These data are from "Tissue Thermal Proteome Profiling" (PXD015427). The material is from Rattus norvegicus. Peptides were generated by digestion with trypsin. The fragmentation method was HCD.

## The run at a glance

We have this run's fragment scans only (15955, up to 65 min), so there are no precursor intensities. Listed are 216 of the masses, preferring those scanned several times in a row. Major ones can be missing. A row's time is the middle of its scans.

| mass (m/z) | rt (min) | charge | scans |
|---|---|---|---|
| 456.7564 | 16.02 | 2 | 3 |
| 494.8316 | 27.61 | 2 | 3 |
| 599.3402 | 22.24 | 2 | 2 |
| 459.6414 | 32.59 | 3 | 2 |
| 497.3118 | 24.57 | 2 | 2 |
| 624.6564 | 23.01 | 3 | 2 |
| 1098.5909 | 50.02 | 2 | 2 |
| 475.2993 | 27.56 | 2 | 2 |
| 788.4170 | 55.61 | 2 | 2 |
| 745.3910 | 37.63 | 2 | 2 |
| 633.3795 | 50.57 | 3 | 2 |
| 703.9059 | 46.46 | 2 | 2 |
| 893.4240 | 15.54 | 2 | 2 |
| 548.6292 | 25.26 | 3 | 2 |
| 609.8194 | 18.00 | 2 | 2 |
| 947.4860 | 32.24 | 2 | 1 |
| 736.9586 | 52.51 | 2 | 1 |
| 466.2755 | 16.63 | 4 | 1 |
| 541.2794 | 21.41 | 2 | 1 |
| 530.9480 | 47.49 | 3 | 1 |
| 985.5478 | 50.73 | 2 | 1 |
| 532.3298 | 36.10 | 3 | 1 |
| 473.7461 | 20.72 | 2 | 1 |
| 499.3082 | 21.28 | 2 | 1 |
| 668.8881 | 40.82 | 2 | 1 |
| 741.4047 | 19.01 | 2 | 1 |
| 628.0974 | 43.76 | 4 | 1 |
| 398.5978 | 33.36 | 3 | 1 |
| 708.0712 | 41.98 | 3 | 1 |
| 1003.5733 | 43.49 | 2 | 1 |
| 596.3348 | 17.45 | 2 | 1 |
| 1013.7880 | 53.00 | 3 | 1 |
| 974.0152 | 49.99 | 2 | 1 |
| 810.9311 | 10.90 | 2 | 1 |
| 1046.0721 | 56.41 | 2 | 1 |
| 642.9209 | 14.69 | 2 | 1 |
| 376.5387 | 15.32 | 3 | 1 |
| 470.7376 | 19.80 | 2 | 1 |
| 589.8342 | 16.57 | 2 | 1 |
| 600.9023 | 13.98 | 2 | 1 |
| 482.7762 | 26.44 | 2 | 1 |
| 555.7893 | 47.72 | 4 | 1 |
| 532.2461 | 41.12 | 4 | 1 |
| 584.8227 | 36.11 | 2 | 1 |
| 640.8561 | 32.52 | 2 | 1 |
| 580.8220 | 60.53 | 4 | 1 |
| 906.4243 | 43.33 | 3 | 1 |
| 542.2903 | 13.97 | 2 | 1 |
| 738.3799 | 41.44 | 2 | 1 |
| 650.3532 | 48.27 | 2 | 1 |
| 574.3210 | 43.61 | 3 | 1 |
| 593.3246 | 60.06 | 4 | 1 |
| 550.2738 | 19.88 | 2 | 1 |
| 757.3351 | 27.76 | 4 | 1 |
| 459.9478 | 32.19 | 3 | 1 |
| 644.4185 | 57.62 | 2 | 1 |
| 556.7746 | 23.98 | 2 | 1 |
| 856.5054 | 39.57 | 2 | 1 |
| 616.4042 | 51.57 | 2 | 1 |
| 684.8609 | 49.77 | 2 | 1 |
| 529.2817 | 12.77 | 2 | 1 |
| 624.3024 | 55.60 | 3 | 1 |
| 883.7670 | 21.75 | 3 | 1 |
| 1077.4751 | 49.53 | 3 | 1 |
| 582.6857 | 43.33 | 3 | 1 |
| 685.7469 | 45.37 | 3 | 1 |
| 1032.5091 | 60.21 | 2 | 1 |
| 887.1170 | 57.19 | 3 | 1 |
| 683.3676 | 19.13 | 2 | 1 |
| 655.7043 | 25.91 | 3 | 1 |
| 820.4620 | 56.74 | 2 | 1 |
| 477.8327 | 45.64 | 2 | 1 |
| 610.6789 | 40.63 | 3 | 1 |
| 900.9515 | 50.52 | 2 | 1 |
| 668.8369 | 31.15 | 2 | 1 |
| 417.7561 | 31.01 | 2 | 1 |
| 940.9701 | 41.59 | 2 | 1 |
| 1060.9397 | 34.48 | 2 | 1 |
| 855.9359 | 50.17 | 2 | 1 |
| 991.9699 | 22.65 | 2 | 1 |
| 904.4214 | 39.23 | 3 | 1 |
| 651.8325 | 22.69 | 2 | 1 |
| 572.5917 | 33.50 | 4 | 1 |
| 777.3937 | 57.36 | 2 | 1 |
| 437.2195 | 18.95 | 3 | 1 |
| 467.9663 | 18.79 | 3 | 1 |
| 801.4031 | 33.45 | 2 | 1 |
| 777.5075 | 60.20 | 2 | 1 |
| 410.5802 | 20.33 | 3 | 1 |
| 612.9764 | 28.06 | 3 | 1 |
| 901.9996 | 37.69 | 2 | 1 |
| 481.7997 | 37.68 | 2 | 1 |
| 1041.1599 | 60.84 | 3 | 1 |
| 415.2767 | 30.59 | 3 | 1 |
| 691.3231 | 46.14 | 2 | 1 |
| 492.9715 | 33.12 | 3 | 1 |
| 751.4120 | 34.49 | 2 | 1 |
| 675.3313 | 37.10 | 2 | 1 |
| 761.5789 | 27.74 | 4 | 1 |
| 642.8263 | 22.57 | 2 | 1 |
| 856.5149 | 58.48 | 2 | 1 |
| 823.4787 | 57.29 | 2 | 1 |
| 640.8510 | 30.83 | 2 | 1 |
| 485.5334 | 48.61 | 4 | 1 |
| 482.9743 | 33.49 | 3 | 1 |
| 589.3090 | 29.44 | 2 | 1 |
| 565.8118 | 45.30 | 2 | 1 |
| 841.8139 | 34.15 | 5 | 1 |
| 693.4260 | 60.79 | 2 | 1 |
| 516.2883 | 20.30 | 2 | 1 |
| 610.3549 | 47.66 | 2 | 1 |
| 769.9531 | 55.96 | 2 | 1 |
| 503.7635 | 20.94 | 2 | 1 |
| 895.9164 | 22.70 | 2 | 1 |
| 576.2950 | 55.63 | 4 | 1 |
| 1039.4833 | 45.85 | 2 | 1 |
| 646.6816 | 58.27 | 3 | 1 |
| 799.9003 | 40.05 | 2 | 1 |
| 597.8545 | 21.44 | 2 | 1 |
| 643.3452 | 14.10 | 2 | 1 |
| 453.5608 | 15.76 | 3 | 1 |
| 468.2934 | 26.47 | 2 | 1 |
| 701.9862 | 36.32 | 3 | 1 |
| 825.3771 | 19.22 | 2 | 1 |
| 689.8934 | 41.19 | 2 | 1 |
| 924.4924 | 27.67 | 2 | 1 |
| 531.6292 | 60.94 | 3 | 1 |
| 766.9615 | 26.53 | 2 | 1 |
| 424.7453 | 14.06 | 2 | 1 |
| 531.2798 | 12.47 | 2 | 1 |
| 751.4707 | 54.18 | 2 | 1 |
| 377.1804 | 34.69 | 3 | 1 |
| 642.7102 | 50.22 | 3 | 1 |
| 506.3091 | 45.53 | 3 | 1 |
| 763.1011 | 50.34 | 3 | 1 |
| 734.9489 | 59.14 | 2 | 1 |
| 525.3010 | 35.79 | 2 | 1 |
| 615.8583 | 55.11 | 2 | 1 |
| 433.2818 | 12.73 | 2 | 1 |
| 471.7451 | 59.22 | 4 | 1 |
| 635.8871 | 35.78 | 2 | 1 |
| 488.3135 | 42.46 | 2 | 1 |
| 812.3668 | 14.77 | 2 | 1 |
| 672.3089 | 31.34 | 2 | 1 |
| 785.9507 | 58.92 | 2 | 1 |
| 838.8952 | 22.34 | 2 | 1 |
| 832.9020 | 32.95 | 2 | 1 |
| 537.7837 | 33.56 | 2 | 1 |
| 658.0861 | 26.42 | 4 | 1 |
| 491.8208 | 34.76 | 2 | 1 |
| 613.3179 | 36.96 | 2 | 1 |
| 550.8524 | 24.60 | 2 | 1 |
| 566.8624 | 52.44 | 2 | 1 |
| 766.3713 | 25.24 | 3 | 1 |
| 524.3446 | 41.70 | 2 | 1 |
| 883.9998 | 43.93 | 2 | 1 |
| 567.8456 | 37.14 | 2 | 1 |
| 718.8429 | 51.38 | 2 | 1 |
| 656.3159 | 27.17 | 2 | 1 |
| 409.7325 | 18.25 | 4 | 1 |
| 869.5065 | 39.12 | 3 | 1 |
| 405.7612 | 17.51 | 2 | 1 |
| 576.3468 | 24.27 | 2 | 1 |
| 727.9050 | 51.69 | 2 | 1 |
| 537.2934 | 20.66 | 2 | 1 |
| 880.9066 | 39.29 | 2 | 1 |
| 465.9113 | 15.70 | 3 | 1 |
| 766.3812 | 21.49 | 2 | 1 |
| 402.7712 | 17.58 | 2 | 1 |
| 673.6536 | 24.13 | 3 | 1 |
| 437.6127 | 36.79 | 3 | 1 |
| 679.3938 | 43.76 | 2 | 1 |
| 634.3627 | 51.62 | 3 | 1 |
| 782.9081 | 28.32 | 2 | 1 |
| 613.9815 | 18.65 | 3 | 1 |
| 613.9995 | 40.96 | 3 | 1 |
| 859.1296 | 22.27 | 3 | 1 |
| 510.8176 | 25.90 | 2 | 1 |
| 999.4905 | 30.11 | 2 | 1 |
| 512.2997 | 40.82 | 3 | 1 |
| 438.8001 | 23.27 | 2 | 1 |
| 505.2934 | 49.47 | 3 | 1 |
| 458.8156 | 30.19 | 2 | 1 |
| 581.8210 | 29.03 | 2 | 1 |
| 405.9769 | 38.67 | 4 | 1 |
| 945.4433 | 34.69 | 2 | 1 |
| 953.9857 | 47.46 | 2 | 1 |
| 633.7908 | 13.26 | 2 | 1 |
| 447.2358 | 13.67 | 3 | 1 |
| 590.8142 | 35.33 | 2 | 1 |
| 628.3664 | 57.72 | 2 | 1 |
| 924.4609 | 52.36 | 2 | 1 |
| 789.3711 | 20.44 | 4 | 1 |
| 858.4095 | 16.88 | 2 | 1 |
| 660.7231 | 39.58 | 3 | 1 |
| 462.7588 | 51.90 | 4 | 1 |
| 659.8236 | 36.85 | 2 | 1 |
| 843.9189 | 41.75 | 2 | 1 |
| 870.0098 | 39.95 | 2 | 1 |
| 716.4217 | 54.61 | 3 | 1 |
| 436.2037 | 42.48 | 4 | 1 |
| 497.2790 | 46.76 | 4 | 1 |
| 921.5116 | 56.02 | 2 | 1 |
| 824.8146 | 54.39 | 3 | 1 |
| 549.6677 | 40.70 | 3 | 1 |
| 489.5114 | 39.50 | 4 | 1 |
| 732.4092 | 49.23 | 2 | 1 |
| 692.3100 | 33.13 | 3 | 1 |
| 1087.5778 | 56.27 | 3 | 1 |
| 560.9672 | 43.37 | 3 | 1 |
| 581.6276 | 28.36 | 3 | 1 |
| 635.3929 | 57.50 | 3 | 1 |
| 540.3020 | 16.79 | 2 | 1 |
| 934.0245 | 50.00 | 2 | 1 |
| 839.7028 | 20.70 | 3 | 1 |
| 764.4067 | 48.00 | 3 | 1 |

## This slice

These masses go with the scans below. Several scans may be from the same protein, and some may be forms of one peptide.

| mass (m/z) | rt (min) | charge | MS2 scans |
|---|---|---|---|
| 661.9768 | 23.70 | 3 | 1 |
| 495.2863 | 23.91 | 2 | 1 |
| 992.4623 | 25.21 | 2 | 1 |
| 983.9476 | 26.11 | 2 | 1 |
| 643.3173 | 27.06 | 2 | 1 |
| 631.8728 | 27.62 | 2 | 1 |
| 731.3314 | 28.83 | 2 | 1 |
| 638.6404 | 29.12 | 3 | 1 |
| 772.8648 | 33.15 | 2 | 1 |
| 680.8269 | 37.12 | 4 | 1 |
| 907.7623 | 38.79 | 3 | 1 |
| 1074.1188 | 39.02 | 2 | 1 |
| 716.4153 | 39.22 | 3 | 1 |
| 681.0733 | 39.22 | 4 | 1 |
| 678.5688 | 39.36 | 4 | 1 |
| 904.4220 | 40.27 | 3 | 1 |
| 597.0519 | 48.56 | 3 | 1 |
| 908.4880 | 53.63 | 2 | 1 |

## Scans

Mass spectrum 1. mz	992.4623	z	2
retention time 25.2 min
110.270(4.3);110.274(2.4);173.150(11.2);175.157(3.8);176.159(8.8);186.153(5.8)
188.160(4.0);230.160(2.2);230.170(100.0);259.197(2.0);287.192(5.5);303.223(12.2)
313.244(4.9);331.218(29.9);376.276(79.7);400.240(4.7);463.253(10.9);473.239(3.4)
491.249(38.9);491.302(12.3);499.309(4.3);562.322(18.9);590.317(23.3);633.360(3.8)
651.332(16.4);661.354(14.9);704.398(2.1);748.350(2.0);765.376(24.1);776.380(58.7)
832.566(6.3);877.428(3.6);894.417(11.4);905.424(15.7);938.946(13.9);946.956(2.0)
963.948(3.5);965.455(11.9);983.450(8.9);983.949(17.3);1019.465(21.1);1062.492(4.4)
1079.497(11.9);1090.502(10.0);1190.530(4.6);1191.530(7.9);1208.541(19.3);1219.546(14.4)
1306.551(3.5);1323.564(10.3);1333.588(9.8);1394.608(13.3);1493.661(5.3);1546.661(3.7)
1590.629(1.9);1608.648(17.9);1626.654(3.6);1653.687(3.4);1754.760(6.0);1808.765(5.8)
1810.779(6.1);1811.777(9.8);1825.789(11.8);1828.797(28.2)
Candidates, best first:
* [TMT6plex]-TC[Carbamidomethyl]VADENAENC[Carbamidomethyl]DK[TMT6plex] 0.99
Peak identities:
mz,ion
230.170,cleaved tag
303.223,a1
331.218,b1
376.276,y1
463.253,a2
473.239,b2-H2O
491.249,b2
491.302,y2
562.322,a3
590.317,b3
633.360,a4
651.332,y3
661.354,b4
748.350,y4-NH3
765.376,y4
776.380,b5
877.428,a6
894.417,y5
905.424,b6
965.455,y6
983.450,p-H2O++
983.949,p-NH3++
1019.465,b7
1079.497,y7
1090.502,b8
1190.530,y8-H2O
1208.541,y8
1219.546,b9
1306.551,y9-NH3
1323.564,y9
1333.588,b10
1394.608,y10
1493.661,y11
1590.629,b12-H2O
1608.648,b12

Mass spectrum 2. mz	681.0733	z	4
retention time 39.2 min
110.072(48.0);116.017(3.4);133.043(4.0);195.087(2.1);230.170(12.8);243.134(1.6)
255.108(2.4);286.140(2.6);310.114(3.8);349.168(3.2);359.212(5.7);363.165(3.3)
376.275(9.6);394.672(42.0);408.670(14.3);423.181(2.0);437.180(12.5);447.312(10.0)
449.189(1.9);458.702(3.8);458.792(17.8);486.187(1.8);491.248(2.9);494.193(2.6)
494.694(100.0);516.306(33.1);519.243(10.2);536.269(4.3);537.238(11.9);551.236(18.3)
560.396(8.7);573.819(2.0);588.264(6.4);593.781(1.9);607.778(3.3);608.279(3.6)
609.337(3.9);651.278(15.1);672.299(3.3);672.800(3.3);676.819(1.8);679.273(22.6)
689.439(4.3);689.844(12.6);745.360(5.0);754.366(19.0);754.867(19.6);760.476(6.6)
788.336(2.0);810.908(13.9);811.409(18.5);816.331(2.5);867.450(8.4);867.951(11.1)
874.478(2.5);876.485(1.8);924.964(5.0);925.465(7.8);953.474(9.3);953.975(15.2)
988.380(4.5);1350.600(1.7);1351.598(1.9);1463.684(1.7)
Candidates, best first: unknown

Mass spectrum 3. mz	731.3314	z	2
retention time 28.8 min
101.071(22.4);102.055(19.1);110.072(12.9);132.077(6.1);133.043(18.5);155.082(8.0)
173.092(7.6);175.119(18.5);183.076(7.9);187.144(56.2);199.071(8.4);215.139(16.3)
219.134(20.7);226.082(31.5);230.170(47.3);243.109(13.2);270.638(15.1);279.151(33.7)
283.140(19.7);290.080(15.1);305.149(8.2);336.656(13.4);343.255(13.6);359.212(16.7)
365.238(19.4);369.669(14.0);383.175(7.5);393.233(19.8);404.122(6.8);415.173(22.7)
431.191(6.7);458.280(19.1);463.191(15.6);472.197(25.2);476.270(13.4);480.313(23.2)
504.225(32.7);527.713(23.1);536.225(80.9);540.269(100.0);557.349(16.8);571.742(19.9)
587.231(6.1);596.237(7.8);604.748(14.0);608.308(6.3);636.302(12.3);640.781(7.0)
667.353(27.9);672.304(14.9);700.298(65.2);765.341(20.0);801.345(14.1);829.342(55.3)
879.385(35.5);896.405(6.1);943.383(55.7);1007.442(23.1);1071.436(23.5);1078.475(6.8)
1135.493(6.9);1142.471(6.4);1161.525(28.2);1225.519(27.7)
Candidates, best first:
* [TMT6plex]-YM[Oxidation]C[Carbamidomethyl]ENQATIS 0.99
Peak identities:
mz,ion
101.071,immonium Q
102.055,immonium E
133.043,immonium C(cam)
219.134,y2
230.170,cleaved tag
365.238,a1
393.233,b1
404.122,internal-C[Carbamidomethyl]EN
476.270,b2-CH4SO
540.269,b2
636.302,b3-CH4SO
672.304,a3
700.298,b3
765.341,b4-CH4SO
801.345,a4
829.342,b4
879.385,b5-CH4SO
943.383,b5
1007.442,b6-CH4SO
1071.436,b6
1078.475,b7-CH4SO
1142.471,b7
1225.519,b8-H2O

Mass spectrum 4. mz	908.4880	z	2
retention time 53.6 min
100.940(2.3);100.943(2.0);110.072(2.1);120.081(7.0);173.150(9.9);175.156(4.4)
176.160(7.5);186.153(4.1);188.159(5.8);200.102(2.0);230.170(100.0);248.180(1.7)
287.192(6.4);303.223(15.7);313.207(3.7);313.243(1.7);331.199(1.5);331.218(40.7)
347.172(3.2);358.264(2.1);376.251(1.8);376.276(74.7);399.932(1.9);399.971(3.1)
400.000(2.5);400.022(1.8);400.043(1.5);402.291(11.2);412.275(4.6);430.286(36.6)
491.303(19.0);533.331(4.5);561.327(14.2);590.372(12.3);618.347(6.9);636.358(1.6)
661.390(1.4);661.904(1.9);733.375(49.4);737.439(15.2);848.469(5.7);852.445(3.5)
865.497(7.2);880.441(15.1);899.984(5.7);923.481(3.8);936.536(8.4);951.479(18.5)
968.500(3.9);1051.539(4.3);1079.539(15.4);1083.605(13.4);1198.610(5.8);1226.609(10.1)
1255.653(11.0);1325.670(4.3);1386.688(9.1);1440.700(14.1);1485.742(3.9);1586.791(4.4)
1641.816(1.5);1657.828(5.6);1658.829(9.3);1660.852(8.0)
Candidates, best first:
* [TMT6plex]-TVMGDFAQFVDK[TMT6plex] 0.99
Peak identities:
mz,ion
120.081,immonium F
200.102,internal-AQ
230.170,cleaved tag
303.223,a1
331.218,b1
347.172,internal-FAQ
358.264,y1-H2O
376.276,y1
402.291,a2
412.275,b2-H2O
430.286,b2
491.303,y2
533.331,a3
561.327,b3
590.372,y3
618.347,b4
733.375,b5
737.439,y4
848.469,y5-NH3
852.445,a6
865.497,y5
880.441,b6
899.984,p-NH3++
923.481,a7
936.536,y6
951.479,b7
1051.539,a8
1079.539,b8
1083.605,y7
1198.610,a9
1226.609,b9
1255.653,y9
1325.670,b10
1386.688,y10
1440.700,b11

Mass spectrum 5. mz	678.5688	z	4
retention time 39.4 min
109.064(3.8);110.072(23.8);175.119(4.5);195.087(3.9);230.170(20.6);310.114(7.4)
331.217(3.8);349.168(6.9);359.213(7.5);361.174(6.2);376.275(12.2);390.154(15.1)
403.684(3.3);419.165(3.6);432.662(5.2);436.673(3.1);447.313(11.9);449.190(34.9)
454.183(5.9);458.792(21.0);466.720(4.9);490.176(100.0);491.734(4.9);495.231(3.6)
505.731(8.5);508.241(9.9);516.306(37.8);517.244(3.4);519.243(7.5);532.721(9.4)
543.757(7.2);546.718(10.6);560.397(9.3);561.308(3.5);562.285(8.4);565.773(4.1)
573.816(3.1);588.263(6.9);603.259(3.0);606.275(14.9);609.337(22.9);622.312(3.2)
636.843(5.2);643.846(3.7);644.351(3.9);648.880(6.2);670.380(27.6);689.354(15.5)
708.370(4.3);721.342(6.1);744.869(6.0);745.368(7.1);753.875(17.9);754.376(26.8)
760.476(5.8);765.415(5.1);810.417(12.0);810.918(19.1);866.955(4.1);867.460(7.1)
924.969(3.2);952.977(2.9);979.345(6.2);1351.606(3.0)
Candidates, best first:
* [TMT6plex]-EC[Carbamidomethyl]C[Trioxidation]HGDLLEC[Carbamidomethyl]ADDRAELAK[TMT6plex] 0.85
* another sequence or form 0.15
Peak identities:
mz,ion
110.072,immonium H
195.087,internal-HG
230.170,cleaved tag
310.114,internal-HGD
331.217,a1
359.213,b1
376.275,y1
432.662,b5++
447.313,y2
458.792,y6++
490.176,b6++
516.306,y7++
519.243,b2
546.718,b7++
560.397,y3
573.816,y8++
603.259,b8++
609.337,y9++
689.354,y10++
744.869,y11-H2O++
745.368,y11-H2O++ 13C
753.875,y11++
754.376,y11++ 13C
760.476,y5
810.417,y12++
810.918,y12++ 13C
866.955,y13++
867.460,y13++ 13C
952.977,y15++
979.345,b6

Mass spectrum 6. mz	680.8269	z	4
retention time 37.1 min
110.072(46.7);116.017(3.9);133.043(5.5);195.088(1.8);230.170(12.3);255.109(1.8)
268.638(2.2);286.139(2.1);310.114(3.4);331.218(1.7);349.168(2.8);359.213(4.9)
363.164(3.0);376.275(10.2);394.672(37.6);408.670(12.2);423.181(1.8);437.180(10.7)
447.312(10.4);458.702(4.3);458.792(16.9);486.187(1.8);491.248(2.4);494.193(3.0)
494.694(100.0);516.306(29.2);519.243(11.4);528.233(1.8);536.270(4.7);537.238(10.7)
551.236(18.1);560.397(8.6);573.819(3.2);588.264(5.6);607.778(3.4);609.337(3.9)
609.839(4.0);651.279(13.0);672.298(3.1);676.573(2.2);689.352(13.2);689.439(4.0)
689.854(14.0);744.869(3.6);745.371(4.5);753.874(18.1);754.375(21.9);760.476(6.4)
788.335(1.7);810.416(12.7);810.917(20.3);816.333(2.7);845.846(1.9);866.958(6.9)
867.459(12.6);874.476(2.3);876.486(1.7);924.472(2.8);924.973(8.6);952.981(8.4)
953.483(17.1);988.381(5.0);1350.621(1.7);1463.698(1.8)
Relative to scan 5, this peptide measures about 9.03 Da heavier. The peaks in common include that scan's y7++, y8++, y9++, y10++, y11++, y12++, y13++ and y15++. Moved by the same mass, divided by the ion's charge: that scan's b5++ to 437.180, b6 to 988.381, b6++ to 494.694, b7++ to 551.236, b8++ to 607.778.
Candidates, best first:
* [TMT6plex]-EC[Carbamidomethyl]C[Carbamidomethyl]HGDLLEC[Carbamidomethyl]ADDRAELAK[TMT6plex] 0.99
Peak identities:
mz,ion
110.072,immonium H
133.043,immonium C(cam)
195.088,internal-HG
230.170,cleaved tag
286.139,internal-GDL
310.114,internal-HGD
331.218,a1
359.213,b1
376.275,y1
408.670,b4++
437.180,b5++
447.312,y2
458.792,y6++
491.248,a2
494.694,b6++
516.306,y7++
519.243,b2
551.236,b7++
560.397,y3
573.819,y8++
607.778,b8++
609.337,y9++
609.839,y9++ 13C
651.279,a3
672.298,b9++
676.573,p-NH3++++
689.352,y10++
689.439,y4
689.854,y10++ 13C
744.869,y11-H2O++
745.371,y11-H2O++ 13C
753.874,y11++
754.375,y11++ 13C
760.476,y5
788.335,a4
810.416,y12++
810.917,y12++ 13C
816.333,b4
866.958,y13++
867.459,y13++ 13C
924.472,y14++
952.981,y15++
953.483,y15++ 13C
988.381,b6

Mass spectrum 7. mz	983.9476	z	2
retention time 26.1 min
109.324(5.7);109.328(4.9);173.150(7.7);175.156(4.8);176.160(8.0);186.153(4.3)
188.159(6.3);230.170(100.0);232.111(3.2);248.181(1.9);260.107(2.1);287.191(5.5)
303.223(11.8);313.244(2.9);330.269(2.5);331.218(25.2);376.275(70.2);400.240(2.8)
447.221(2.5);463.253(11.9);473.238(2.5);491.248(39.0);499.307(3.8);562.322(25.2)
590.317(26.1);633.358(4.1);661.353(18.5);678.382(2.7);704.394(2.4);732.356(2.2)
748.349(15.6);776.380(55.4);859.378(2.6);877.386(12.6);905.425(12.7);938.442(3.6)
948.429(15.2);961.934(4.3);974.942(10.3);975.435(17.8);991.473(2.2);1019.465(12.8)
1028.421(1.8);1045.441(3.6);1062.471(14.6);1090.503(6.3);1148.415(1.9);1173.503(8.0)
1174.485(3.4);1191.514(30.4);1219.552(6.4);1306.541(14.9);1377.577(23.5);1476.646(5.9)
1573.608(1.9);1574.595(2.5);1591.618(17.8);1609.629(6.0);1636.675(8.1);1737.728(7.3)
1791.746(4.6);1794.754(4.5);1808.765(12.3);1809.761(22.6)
Compared with scan 1, this peptide measures about 17.03 Da lighter. Shared peaks include scan 1's b3, b4, b5, b6, b7, b8, b9 and y1. Moved by the same mass: that scan's b12 to 1591.618, y4 to 748.349, y5 to 877.386, y6 to 948.429, y7 to 1062.471.
Candidates, best first:
* [TMT6plex]-TC[Carbamidomethyl]VADENAEN[Ammonia-loss]C[Carbamidomethyl]DK[TMT6plex] 0.75
* another sequence or form 0.25
Peak identities:
mz,ion
230.170,cleaved tag
232.111,internal-C[Carbamidomethyl]V-CO
260.107,internal-C[Carbamidomethyl]V
303.223,a1
331.218,b1
376.275,y1
463.253,a2
473.238,b2-H2O
491.248,b2
562.322,a3
590.317,b3
633.358,a4
661.353,b4
748.349,y4
776.380,b5
859.378,y5-H2O
877.386,y5
905.425,b6
948.429,y6
974.942,p-H2O++
975.435,p-NH3++
991.473,a7
1019.465,b7
1045.441,y7-NH3
1062.471,y7
1090.503,b8
1173.503,y8-H2O
1174.485,y8-NH3
1191.514,y8
1219.552,b9
1306.541,y9
1377.577,y10
1476.646,y11
1573.608,b12-H2O
1574.595,b12-NH3
1591.618,b12
1636.675,y12

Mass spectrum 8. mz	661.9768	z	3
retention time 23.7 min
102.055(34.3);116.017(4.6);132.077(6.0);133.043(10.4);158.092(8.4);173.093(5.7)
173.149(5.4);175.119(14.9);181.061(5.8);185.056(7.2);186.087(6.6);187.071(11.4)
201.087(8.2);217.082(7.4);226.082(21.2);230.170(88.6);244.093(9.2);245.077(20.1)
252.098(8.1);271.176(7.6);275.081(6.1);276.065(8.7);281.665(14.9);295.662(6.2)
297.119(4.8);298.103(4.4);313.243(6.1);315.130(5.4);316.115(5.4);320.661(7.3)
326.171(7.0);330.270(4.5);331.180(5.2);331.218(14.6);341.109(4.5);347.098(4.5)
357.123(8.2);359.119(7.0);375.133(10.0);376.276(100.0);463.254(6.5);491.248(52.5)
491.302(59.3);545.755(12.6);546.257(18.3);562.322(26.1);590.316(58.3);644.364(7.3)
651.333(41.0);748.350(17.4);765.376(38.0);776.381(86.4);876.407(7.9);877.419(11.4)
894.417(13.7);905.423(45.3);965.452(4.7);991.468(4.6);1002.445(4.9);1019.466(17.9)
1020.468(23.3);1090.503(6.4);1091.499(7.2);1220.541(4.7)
Same neutral mass as scan 1, at another charge, but 2 min earlier. Shared peaks include that scan's b7, b8, y1, y2, y3, y4, y5 and y6.
Candidates, best first:
* [TMT6plex]-TC[Carbamidomethyl]VADENAENC[Carbamidomethyl]DK[TMT6plex] 0.99
Peak identities:
mz,ion
102.055,immonium E
133.043,immonium C(cam)
158.092,internal-NA-CO
173.093,internal-AE-CO
186.087,internal-NA
187.071,internal-AD
201.087,internal-AE
217.082,internal-DE-CO
226.082,internal-EN-H2O
230.170,cleaved tag
244.093,internal-EN
245.077,internal-DE
275.081,internal-NC[Carbamidomethyl]
276.065,internal-C[Carbamidomethyl]D
297.119,internal-ENA-H2O
298.103,internal-ADE-H2O
315.130,internal-ENA
316.115,internal-ADE
326.171,y3++
331.218,b1
341.109,internal-DEN-H2O
359.119,internal-DEN
376.276,y1
463.254,a2
491.248,b2
491.302,y2
562.322,a3
590.316,b3
651.333,y3
748.350,y4-NH3
765.376,y4
776.381,b5
876.407,y5-H2O
894.417,y5
905.423,b6
965.452,y6
991.468,a7
1002.445,b7-NH3
1019.466,b7
1090.503,b8
1091.499,b8 13C

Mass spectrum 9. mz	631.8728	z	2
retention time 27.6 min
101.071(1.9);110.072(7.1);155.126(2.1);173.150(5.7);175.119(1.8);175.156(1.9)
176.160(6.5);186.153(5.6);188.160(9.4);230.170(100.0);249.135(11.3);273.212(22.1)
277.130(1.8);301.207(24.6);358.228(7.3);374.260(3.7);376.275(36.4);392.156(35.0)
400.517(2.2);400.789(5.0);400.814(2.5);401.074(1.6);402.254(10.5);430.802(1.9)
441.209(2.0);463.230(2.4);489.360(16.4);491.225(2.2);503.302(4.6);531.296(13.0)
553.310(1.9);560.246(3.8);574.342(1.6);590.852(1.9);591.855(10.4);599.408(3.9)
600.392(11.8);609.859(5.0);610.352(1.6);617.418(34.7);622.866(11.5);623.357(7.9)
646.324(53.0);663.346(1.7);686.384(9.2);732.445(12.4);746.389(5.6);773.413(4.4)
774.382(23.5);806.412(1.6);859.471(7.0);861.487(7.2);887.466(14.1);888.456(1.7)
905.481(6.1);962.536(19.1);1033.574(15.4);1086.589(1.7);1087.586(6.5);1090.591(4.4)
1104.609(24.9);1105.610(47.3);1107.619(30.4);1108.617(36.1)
Candidates, best first:
* [TMT6plex]-ATEDQLK[TMT6plex] 0.99
Peak identities:
mz,ion
101.071,immonium Q
230.170,cleaved tag
273.212,a1
301.207,b1
374.260,a2
376.275,y1
402.254,b2
489.360,y2
503.302,a3
531.296,b3
599.408,y3-H2O
600.392,y3-NH3
617.418,y3
622.866,p-H2O++
623.357,p-NH3++
646.324,b4
732.445,y4
746.389,a5
774.382,b5
859.471,a6
861.487,y5
887.466,b6
962.536,y6

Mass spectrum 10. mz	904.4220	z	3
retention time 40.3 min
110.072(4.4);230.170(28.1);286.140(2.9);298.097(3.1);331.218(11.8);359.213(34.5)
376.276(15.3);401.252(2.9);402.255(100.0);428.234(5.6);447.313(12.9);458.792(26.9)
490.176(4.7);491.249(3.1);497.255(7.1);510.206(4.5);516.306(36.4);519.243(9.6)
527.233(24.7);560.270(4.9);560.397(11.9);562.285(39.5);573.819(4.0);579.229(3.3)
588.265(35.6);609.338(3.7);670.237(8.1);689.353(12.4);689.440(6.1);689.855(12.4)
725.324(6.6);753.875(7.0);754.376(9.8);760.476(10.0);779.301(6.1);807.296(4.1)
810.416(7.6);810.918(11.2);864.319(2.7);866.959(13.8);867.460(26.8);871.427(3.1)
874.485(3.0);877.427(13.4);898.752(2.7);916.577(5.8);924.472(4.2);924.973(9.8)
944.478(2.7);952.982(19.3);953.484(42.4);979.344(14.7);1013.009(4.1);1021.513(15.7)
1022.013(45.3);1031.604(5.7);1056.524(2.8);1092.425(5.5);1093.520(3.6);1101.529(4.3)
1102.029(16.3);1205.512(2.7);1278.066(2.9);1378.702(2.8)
The same neutral mass as scan 5, in a different charge state. A modification may sit on another residue here, which would move the fragments between the two sites. Recurring here: that scan's y7++, y8++, y9++, y10++, y11++, y12++, y13++ and y15++.
Candidates, best first:
* [TMT6plex]-EC[Trioxidation]C[Carbamidomethyl]HGDLLEC[Carbamidomethyl]ADDRAELAK[TMT6plex] 0.90
Peak identities:
mz,ion
110.072,immonium H
230.170,cleaved tag
286.140,internal-GDL
298.097,internal-C[Carbamidomethyl]H
331.218,a1
359.213,b1
376.276,y1
447.313,y2
458.792,y6++
490.176,b6++
510.206,b2
516.306,y7++
560.397,y3
573.819,y8++
609.338,y9++
670.237,b3
689.353,y10++
689.440,y4
689.855,y10++ 13C
753.875,y11++
754.376,y11++ 13C
760.476,y5
779.301,a4
807.296,b4
810.416,y12++
810.918,y12++ 13C
864.319,b5
866.959,y13++
867.460,y13++ 13C
898.752,p-NH3+++
916.577,y6
924.472,y14++
944.478,y15-NH3++
952.982,y15++
953.484,y15++ 13C
979.344,b6
1021.513,y16++
1031.604,y7
1092.425,b7
1101.529,y17++
1205.512,b8

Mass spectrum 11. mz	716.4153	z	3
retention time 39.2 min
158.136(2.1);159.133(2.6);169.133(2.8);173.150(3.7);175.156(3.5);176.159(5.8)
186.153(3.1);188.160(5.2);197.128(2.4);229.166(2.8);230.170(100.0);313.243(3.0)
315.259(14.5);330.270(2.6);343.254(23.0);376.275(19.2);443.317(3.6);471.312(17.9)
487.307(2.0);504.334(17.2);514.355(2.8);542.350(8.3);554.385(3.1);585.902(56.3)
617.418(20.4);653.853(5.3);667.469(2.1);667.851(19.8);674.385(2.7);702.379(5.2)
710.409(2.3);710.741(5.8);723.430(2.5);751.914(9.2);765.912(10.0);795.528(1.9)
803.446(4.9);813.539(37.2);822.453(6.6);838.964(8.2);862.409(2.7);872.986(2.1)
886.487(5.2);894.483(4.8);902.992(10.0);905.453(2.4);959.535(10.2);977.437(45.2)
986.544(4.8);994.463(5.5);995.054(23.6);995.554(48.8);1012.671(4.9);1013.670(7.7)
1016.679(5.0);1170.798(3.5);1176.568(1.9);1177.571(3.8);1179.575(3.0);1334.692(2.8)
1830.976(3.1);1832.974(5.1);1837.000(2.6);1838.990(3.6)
Candidates, best first:
* [TMT6plex]-LQAC[Carbamidomethyl]C[Carbamidomethyl]DK[TMT6plex]PVLQK[TMT6plex] 0.99
Peak identities:
mz,ion
169.133,internal-PV-CO
197.128,internal-PV
230.170,cleaved tag
315.259,a1
343.254,b1
376.275,y1
443.317,a2
471.312,b2
487.307,y2-NH3
504.334,y2
514.355,a3
542.350,b3
554.385,internal-K[TMT6plex]PV
585.902,y6++
617.418,y3
667.469,internal-K[TMT6plex]PVL
667.851,b7++
674.385,a4
702.379,b4
710.409,p-H2O+++
710.741,p-NH3+++
723.430,y8++
765.912,b9++
803.446,y9++
813.539,y5
822.453,b10++
838.964,y10++
862.409,b5
886.487,b11++
894.483,y11-NH3++
902.992,y11++
977.437,b6
1170.798,y6
1334.692,b7

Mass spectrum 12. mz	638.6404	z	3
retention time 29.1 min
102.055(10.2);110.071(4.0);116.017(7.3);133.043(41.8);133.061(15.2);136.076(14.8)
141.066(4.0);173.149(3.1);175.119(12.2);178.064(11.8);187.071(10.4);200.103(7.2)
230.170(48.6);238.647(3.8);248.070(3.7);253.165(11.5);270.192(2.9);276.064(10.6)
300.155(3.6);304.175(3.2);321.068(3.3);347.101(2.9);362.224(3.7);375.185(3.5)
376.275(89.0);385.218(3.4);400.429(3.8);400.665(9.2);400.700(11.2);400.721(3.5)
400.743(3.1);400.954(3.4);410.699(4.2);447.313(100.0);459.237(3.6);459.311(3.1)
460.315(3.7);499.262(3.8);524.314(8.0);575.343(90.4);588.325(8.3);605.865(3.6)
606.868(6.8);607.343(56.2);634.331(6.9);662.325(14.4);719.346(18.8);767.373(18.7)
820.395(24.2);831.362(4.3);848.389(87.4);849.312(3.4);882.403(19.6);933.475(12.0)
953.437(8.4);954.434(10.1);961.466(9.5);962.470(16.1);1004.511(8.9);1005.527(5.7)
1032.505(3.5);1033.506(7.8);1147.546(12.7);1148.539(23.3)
Candidates, best first:
* LRDNYGELADC[Carbamidomethyl]C[Carbamidomethyl]AK[TMT6plex] 0.99
Peak identities:
mz,ion
102.055,immonium E
133.043,immonium C(cam)
136.076,immonium Y
187.071,internal-GE
230.170,cleaved tag
248.070,internal-DC[Carbamidomethyl]-CO
253.165,b2-NH3
270.192,b2
276.064,internal-DC[Carbamidomethyl]
300.155,internal-GEL
304.175,y3++
321.068,internal-C[Carbamidomethyl]C[Carbamidomethyl]
347.101,internal-ADC[Carbamidomethyl]
376.275,y1
385.218,b3
447.313,y2
499.262,b4
607.343,y3
634.331,a5
662.325,b5
719.346,b6
767.373,y4
820.395,a7
831.362,b7-NH3
848.389,b7
882.403,y5
933.475,a8
953.437,y6
954.434,y6 13C
961.466,b8
1004.511,a9
1032.505,b9
1147.546,b10

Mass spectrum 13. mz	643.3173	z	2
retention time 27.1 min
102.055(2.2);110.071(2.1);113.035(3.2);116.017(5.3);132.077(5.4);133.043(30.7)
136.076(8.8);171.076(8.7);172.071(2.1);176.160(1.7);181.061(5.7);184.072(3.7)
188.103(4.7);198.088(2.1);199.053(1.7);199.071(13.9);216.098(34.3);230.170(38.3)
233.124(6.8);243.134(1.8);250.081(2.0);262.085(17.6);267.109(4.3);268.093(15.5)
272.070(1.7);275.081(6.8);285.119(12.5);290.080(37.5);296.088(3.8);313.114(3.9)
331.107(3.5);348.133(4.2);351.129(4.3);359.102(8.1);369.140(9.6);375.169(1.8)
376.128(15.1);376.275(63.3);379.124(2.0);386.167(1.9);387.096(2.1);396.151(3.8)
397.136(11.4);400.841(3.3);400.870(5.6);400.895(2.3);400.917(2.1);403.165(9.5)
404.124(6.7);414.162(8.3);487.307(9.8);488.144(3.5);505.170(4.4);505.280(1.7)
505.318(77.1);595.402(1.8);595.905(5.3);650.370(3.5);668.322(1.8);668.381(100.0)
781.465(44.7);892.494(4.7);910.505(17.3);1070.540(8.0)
Candidates, best first:
* TNC[Carbamidomethyl]ELYEK[TMT6plex] 0.99
Peak identities:
mz,ion
102.055,immonium E
133.043,immonium C(cam)
136.076,immonium Y
188.103,a2
198.088,b2-H2O
199.071,b2-NH3
216.098,b2
230.170,cleaved tag
243.134,internal-EL
262.085,internal-C[Carbamidomethyl]E-CO
272.070,internal-C[Carbamidomethyl]E-H2O
275.081,internal-NC[Carbamidomethyl]
290.080,internal-C[Carbamidomethyl]E
348.133,a3
359.102,b3-NH3
376.128,b3
376.275,y1
403.165,internal-C[Carbamidomethyl]EL
404.124,internal-NC[Carbamidomethyl]E
487.307,y2-H2O
488.144,b4-NH3
505.170,b4
505.318,y2
650.370,y3-H2O
668.381,y3
781.465,y4
892.494,y5-H2O
910.505,y5
1070.540,y6

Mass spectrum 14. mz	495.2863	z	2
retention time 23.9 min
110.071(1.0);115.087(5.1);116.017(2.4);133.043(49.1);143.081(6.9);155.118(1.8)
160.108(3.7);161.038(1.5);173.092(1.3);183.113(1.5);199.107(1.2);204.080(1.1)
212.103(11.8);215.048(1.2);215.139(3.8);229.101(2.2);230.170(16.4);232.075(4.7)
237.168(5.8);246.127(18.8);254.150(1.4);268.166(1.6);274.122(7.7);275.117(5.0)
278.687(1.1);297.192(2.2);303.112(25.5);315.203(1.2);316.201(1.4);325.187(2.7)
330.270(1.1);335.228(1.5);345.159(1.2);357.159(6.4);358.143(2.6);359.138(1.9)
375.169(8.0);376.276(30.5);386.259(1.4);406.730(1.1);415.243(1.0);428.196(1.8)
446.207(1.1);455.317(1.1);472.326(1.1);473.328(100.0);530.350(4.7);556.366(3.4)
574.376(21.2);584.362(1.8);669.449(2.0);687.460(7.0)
Candidates, best first:
* AAC[Carbamidomethyl]LTPK[TMT6plex] 0.98
Peak identities:
mz,ion
115.087,a2
133.043,immonium C(cam)
143.081,b2
199.107,internal-TP
204.080,internal-AC[Carbamidomethyl]-CO
215.139,internal-LT
230.170,cleaved tag
232.075,internal-AC[Carbamidomethyl]
246.127,internal-C[Carbamidomethyl]L-CO
274.122,internal-C[Carbamidomethyl]L
275.117,a3
303.112,b3
335.228,y4-H2O++
345.159,internal-AC[Carbamidomethyl]L
357.159,internal-C[Carbamidomethyl]LT-H2O
375.169,internal-C[Carbamidomethyl]LT
376.276,y1
415.243,y5-H2O++
446.207,internal-AC[Carbamidomethyl]LT
455.317,y2-H2O
473.328,y2
556.366,y3-H2O
574.376,y3
669.449,y4-H2O
687.460,y4

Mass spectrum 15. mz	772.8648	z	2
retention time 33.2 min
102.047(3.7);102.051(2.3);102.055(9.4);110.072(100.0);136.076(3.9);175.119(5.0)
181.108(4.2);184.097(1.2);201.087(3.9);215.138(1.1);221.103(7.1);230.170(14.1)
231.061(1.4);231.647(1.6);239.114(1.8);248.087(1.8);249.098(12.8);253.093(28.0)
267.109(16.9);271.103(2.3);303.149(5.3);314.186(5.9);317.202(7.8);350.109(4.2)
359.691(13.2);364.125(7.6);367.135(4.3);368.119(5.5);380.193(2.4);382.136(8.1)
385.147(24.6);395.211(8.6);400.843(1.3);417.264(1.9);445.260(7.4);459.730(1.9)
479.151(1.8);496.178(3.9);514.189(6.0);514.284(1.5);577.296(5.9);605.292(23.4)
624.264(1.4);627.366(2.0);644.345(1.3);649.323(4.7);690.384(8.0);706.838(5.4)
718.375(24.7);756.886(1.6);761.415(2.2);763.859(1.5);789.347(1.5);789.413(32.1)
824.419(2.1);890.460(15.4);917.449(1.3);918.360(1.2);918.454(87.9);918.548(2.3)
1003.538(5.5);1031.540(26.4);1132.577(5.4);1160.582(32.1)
Candidates, best first:
* [TMT6plex]-SQC[Carbamidomethyl]LAEIEHDN 0.99
Peak identities:
mz,ion
102.055,immonium E
110.072,immonium H
201.087,internal-AE
230.170,cleaved tag
231.061,y2-NH3
239.114,internal-EH-CO
248.087,y2
249.098,internal-EH-H2O
253.093,internal-HD
267.109,internal-EH
317.202,b1
364.125,internal-EHD-H2O
367.135,y3-H2O
368.119,y3-NH3
380.193,internal-IEH
382.136,internal-EHD
385.147,y3
417.264,a2
445.260,b2
496.178,y4-H2O
514.189,y4
577.296,a3
605.292,b3
649.323,b9++
690.384,a4
706.838,b10++
718.375,b4
761.415,a5
763.859,p-H2O++
789.413,b5
890.460,a6
918.454,b6
1003.538,a7
1031.540,b7
1160.582,b8

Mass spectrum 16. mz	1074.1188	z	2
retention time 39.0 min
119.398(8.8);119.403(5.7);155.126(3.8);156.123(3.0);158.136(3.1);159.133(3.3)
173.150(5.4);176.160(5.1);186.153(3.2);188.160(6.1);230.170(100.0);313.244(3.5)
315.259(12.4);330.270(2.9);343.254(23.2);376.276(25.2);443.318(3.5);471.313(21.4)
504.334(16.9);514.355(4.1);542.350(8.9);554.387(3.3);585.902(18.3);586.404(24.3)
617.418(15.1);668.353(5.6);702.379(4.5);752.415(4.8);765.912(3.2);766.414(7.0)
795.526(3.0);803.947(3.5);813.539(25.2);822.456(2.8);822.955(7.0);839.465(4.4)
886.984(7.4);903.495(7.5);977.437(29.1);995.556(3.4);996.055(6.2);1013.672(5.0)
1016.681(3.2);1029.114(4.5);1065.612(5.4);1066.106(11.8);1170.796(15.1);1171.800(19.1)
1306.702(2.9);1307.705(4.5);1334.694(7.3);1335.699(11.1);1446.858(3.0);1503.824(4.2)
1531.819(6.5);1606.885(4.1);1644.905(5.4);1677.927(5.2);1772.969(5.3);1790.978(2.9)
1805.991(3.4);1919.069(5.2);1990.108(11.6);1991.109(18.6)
Same neutral mass as scan 11, in a different charge state and at about the same time. Shared peaks include scan 11's b9++, b10++, y1, y2, y3, y5, y6 and y6++.
Candidates, best first:
* [TMT6plex]-LQAC[Carbamidomethyl]C[Carbamidomethyl]DK[TMT6plex]PVLQK[TMT6plex] 0.99
Peak identities:
mz,ion
230.170,cleaved tag
315.259,a1
343.254,b1
376.276,y1
443.318,a2
471.313,b2
504.334,y2
514.355,a3
542.350,b3
554.387,internal-K[TMT6plex]PV
585.902,y6++
586.404,y6++ 13C
617.418,y3
702.379,b4
765.912,b9++
813.539,y5
822.456,b10++
977.437,b6
1065.612,p-NH3++
1066.106,p-NH3++ 13C
1170.796,y6
1171.800,y6 13C
1306.702,a7
1307.705,a7 13C
1334.694,b7
1335.699,b7 13C

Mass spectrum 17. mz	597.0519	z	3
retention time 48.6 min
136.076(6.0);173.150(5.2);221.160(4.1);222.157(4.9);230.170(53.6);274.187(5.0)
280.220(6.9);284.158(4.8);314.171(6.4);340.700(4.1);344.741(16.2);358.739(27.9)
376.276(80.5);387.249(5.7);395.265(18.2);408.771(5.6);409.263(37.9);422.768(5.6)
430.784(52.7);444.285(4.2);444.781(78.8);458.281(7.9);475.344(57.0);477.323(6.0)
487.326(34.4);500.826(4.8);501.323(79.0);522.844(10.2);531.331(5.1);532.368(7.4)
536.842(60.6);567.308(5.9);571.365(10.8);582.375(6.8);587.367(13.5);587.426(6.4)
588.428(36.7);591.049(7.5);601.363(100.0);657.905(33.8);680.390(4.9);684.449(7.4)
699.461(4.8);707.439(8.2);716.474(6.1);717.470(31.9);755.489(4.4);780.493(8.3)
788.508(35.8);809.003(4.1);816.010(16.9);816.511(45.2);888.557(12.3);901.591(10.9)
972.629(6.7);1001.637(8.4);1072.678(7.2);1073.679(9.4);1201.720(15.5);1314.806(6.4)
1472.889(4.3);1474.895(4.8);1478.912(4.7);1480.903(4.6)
Candidates, best first:
* [TMT6plex]-K[TMT6plex]Q[Deamidated]TALAELVK[TMT6plex] 0.99
Peak identities:
mz,ion
230.170,cleaved tag
314.171,internal-LAE
358.739,b2++
376.276,y1
409.263,b3++
444.781,b4++
475.344,y2
501.323,b5++
536.842,b6++
587.426,b1
588.428,y3
591.049,p-H2O+++
601.363,b7++
657.905,b8++
699.461,y4-H2O
707.439,b9++
716.474,b2
717.470,y4
788.508,y5
888.557,b4
901.591,y6
972.629,y7
1001.637,b5
1072.678,b6
1073.679,y8
1201.720,b7
1314.806,b8

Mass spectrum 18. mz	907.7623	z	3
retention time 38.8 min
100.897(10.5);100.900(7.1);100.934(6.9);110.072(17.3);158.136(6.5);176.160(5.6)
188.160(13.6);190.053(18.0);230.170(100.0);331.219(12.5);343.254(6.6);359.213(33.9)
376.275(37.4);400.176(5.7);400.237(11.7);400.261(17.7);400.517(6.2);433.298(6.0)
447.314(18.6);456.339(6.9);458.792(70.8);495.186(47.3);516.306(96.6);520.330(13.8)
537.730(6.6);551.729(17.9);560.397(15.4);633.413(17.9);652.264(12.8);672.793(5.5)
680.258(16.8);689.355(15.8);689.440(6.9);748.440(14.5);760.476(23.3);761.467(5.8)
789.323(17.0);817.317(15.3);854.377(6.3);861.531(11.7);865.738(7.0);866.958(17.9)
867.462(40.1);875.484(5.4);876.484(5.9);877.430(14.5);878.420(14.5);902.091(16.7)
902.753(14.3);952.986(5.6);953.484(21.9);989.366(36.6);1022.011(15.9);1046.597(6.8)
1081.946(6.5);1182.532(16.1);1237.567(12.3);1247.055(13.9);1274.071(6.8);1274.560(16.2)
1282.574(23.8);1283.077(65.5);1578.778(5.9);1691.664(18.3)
Candidates, best first: not identified

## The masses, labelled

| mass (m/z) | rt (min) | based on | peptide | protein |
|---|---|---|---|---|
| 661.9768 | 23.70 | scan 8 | [TMT6plex]-TC[Carbamidomethyl]VADENAENC[Carbamidomethyl]DK[TMT6plex] | Alb |
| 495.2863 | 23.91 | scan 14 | AAC[Carbamidomethyl]LTPK[TMT6plex] | Alb |
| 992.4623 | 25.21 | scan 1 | [TMT6plex]-TC[Carbamidomethyl]VADENAENC[Carbamidomethyl]DK[TMT6plex] | Alb |
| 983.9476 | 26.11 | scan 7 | [TMT6plex]-TC[Carbamidomethyl]VADENAEN[Ammonia-loss]C[Carbamidomethyl]DK[TMT6plex] (uncertain) | Alb, if the peptide is right |
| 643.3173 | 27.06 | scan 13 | TNC[Carbamidomethyl]ELYEK[TMT6plex] | Alb |
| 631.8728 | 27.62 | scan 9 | [TMT6plex]-ATEDQLK[TMT6plex] | Alb |
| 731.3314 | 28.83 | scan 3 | [TMT6plex]-YM[Oxidation]C[Carbamidomethyl]ENQATIS | Alb |
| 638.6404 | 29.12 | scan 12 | LRDNYGELADC[Carbamidomethyl]C[Carbamidomethyl]AK[TMT6plex] | Alb |
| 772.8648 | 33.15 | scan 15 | [TMT6plex]-SQC[Carbamidomethyl]LAEIEHDN | Alb |
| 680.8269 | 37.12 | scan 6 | [TMT6plex]-EC[Carbamidomethyl]C[Carbamidomethyl]HGDLLEC[Carbamidomethyl]ADDRAELAK[TMT6plex] | Alb |
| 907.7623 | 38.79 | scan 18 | no label | - |
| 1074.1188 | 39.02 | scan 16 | [TMT6plex]-LQAC[Carbamidomethyl]C[Carbamidomethyl]DK[TMT6plex]PVLQK[TMT6plex] | Alb |
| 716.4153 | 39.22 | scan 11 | [TMT6plex]-LQAC[Carbamidomethyl]C[Carbamidomethyl]DK[TMT6plex]PVLQK[TMT6plex] | Alb |
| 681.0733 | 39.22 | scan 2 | no label | - |
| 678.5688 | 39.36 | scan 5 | [TMT6plex]-EC[Carbamidomethyl]C[Trioxidation]HGDLLEC[Carbamidomethyl]ADDRAELAK[TMT6plex] | Alb |
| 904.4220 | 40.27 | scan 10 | [TMT6plex]-EC[Trioxidation]C[Carbamidomethyl]HGDLLEC[Carbamidomethyl]ADDRAELAK[TMT6plex] | Alb |
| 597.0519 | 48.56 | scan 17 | [TMT6plex]-K[TMT6plex]Q[Deamidated]TALAELVK[TMT6plex] | Alb |
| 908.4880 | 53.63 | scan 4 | [TMT6plex]-TVMGDFAQFVDK[TMT6plex] | Alb |

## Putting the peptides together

- Scans 1, 3, 4, 5, 6, 8, 9, 10, 11, 12, 13, 14, 15, 16 and 17: 11 peptides of Albumin (Alb, P02770). These scans cover residues 76-88, 104-117, 199-205, 268-296, 299-321, 414-421, 549-558 and 563-581 of its 608 residues. Scan 7 may belong here too.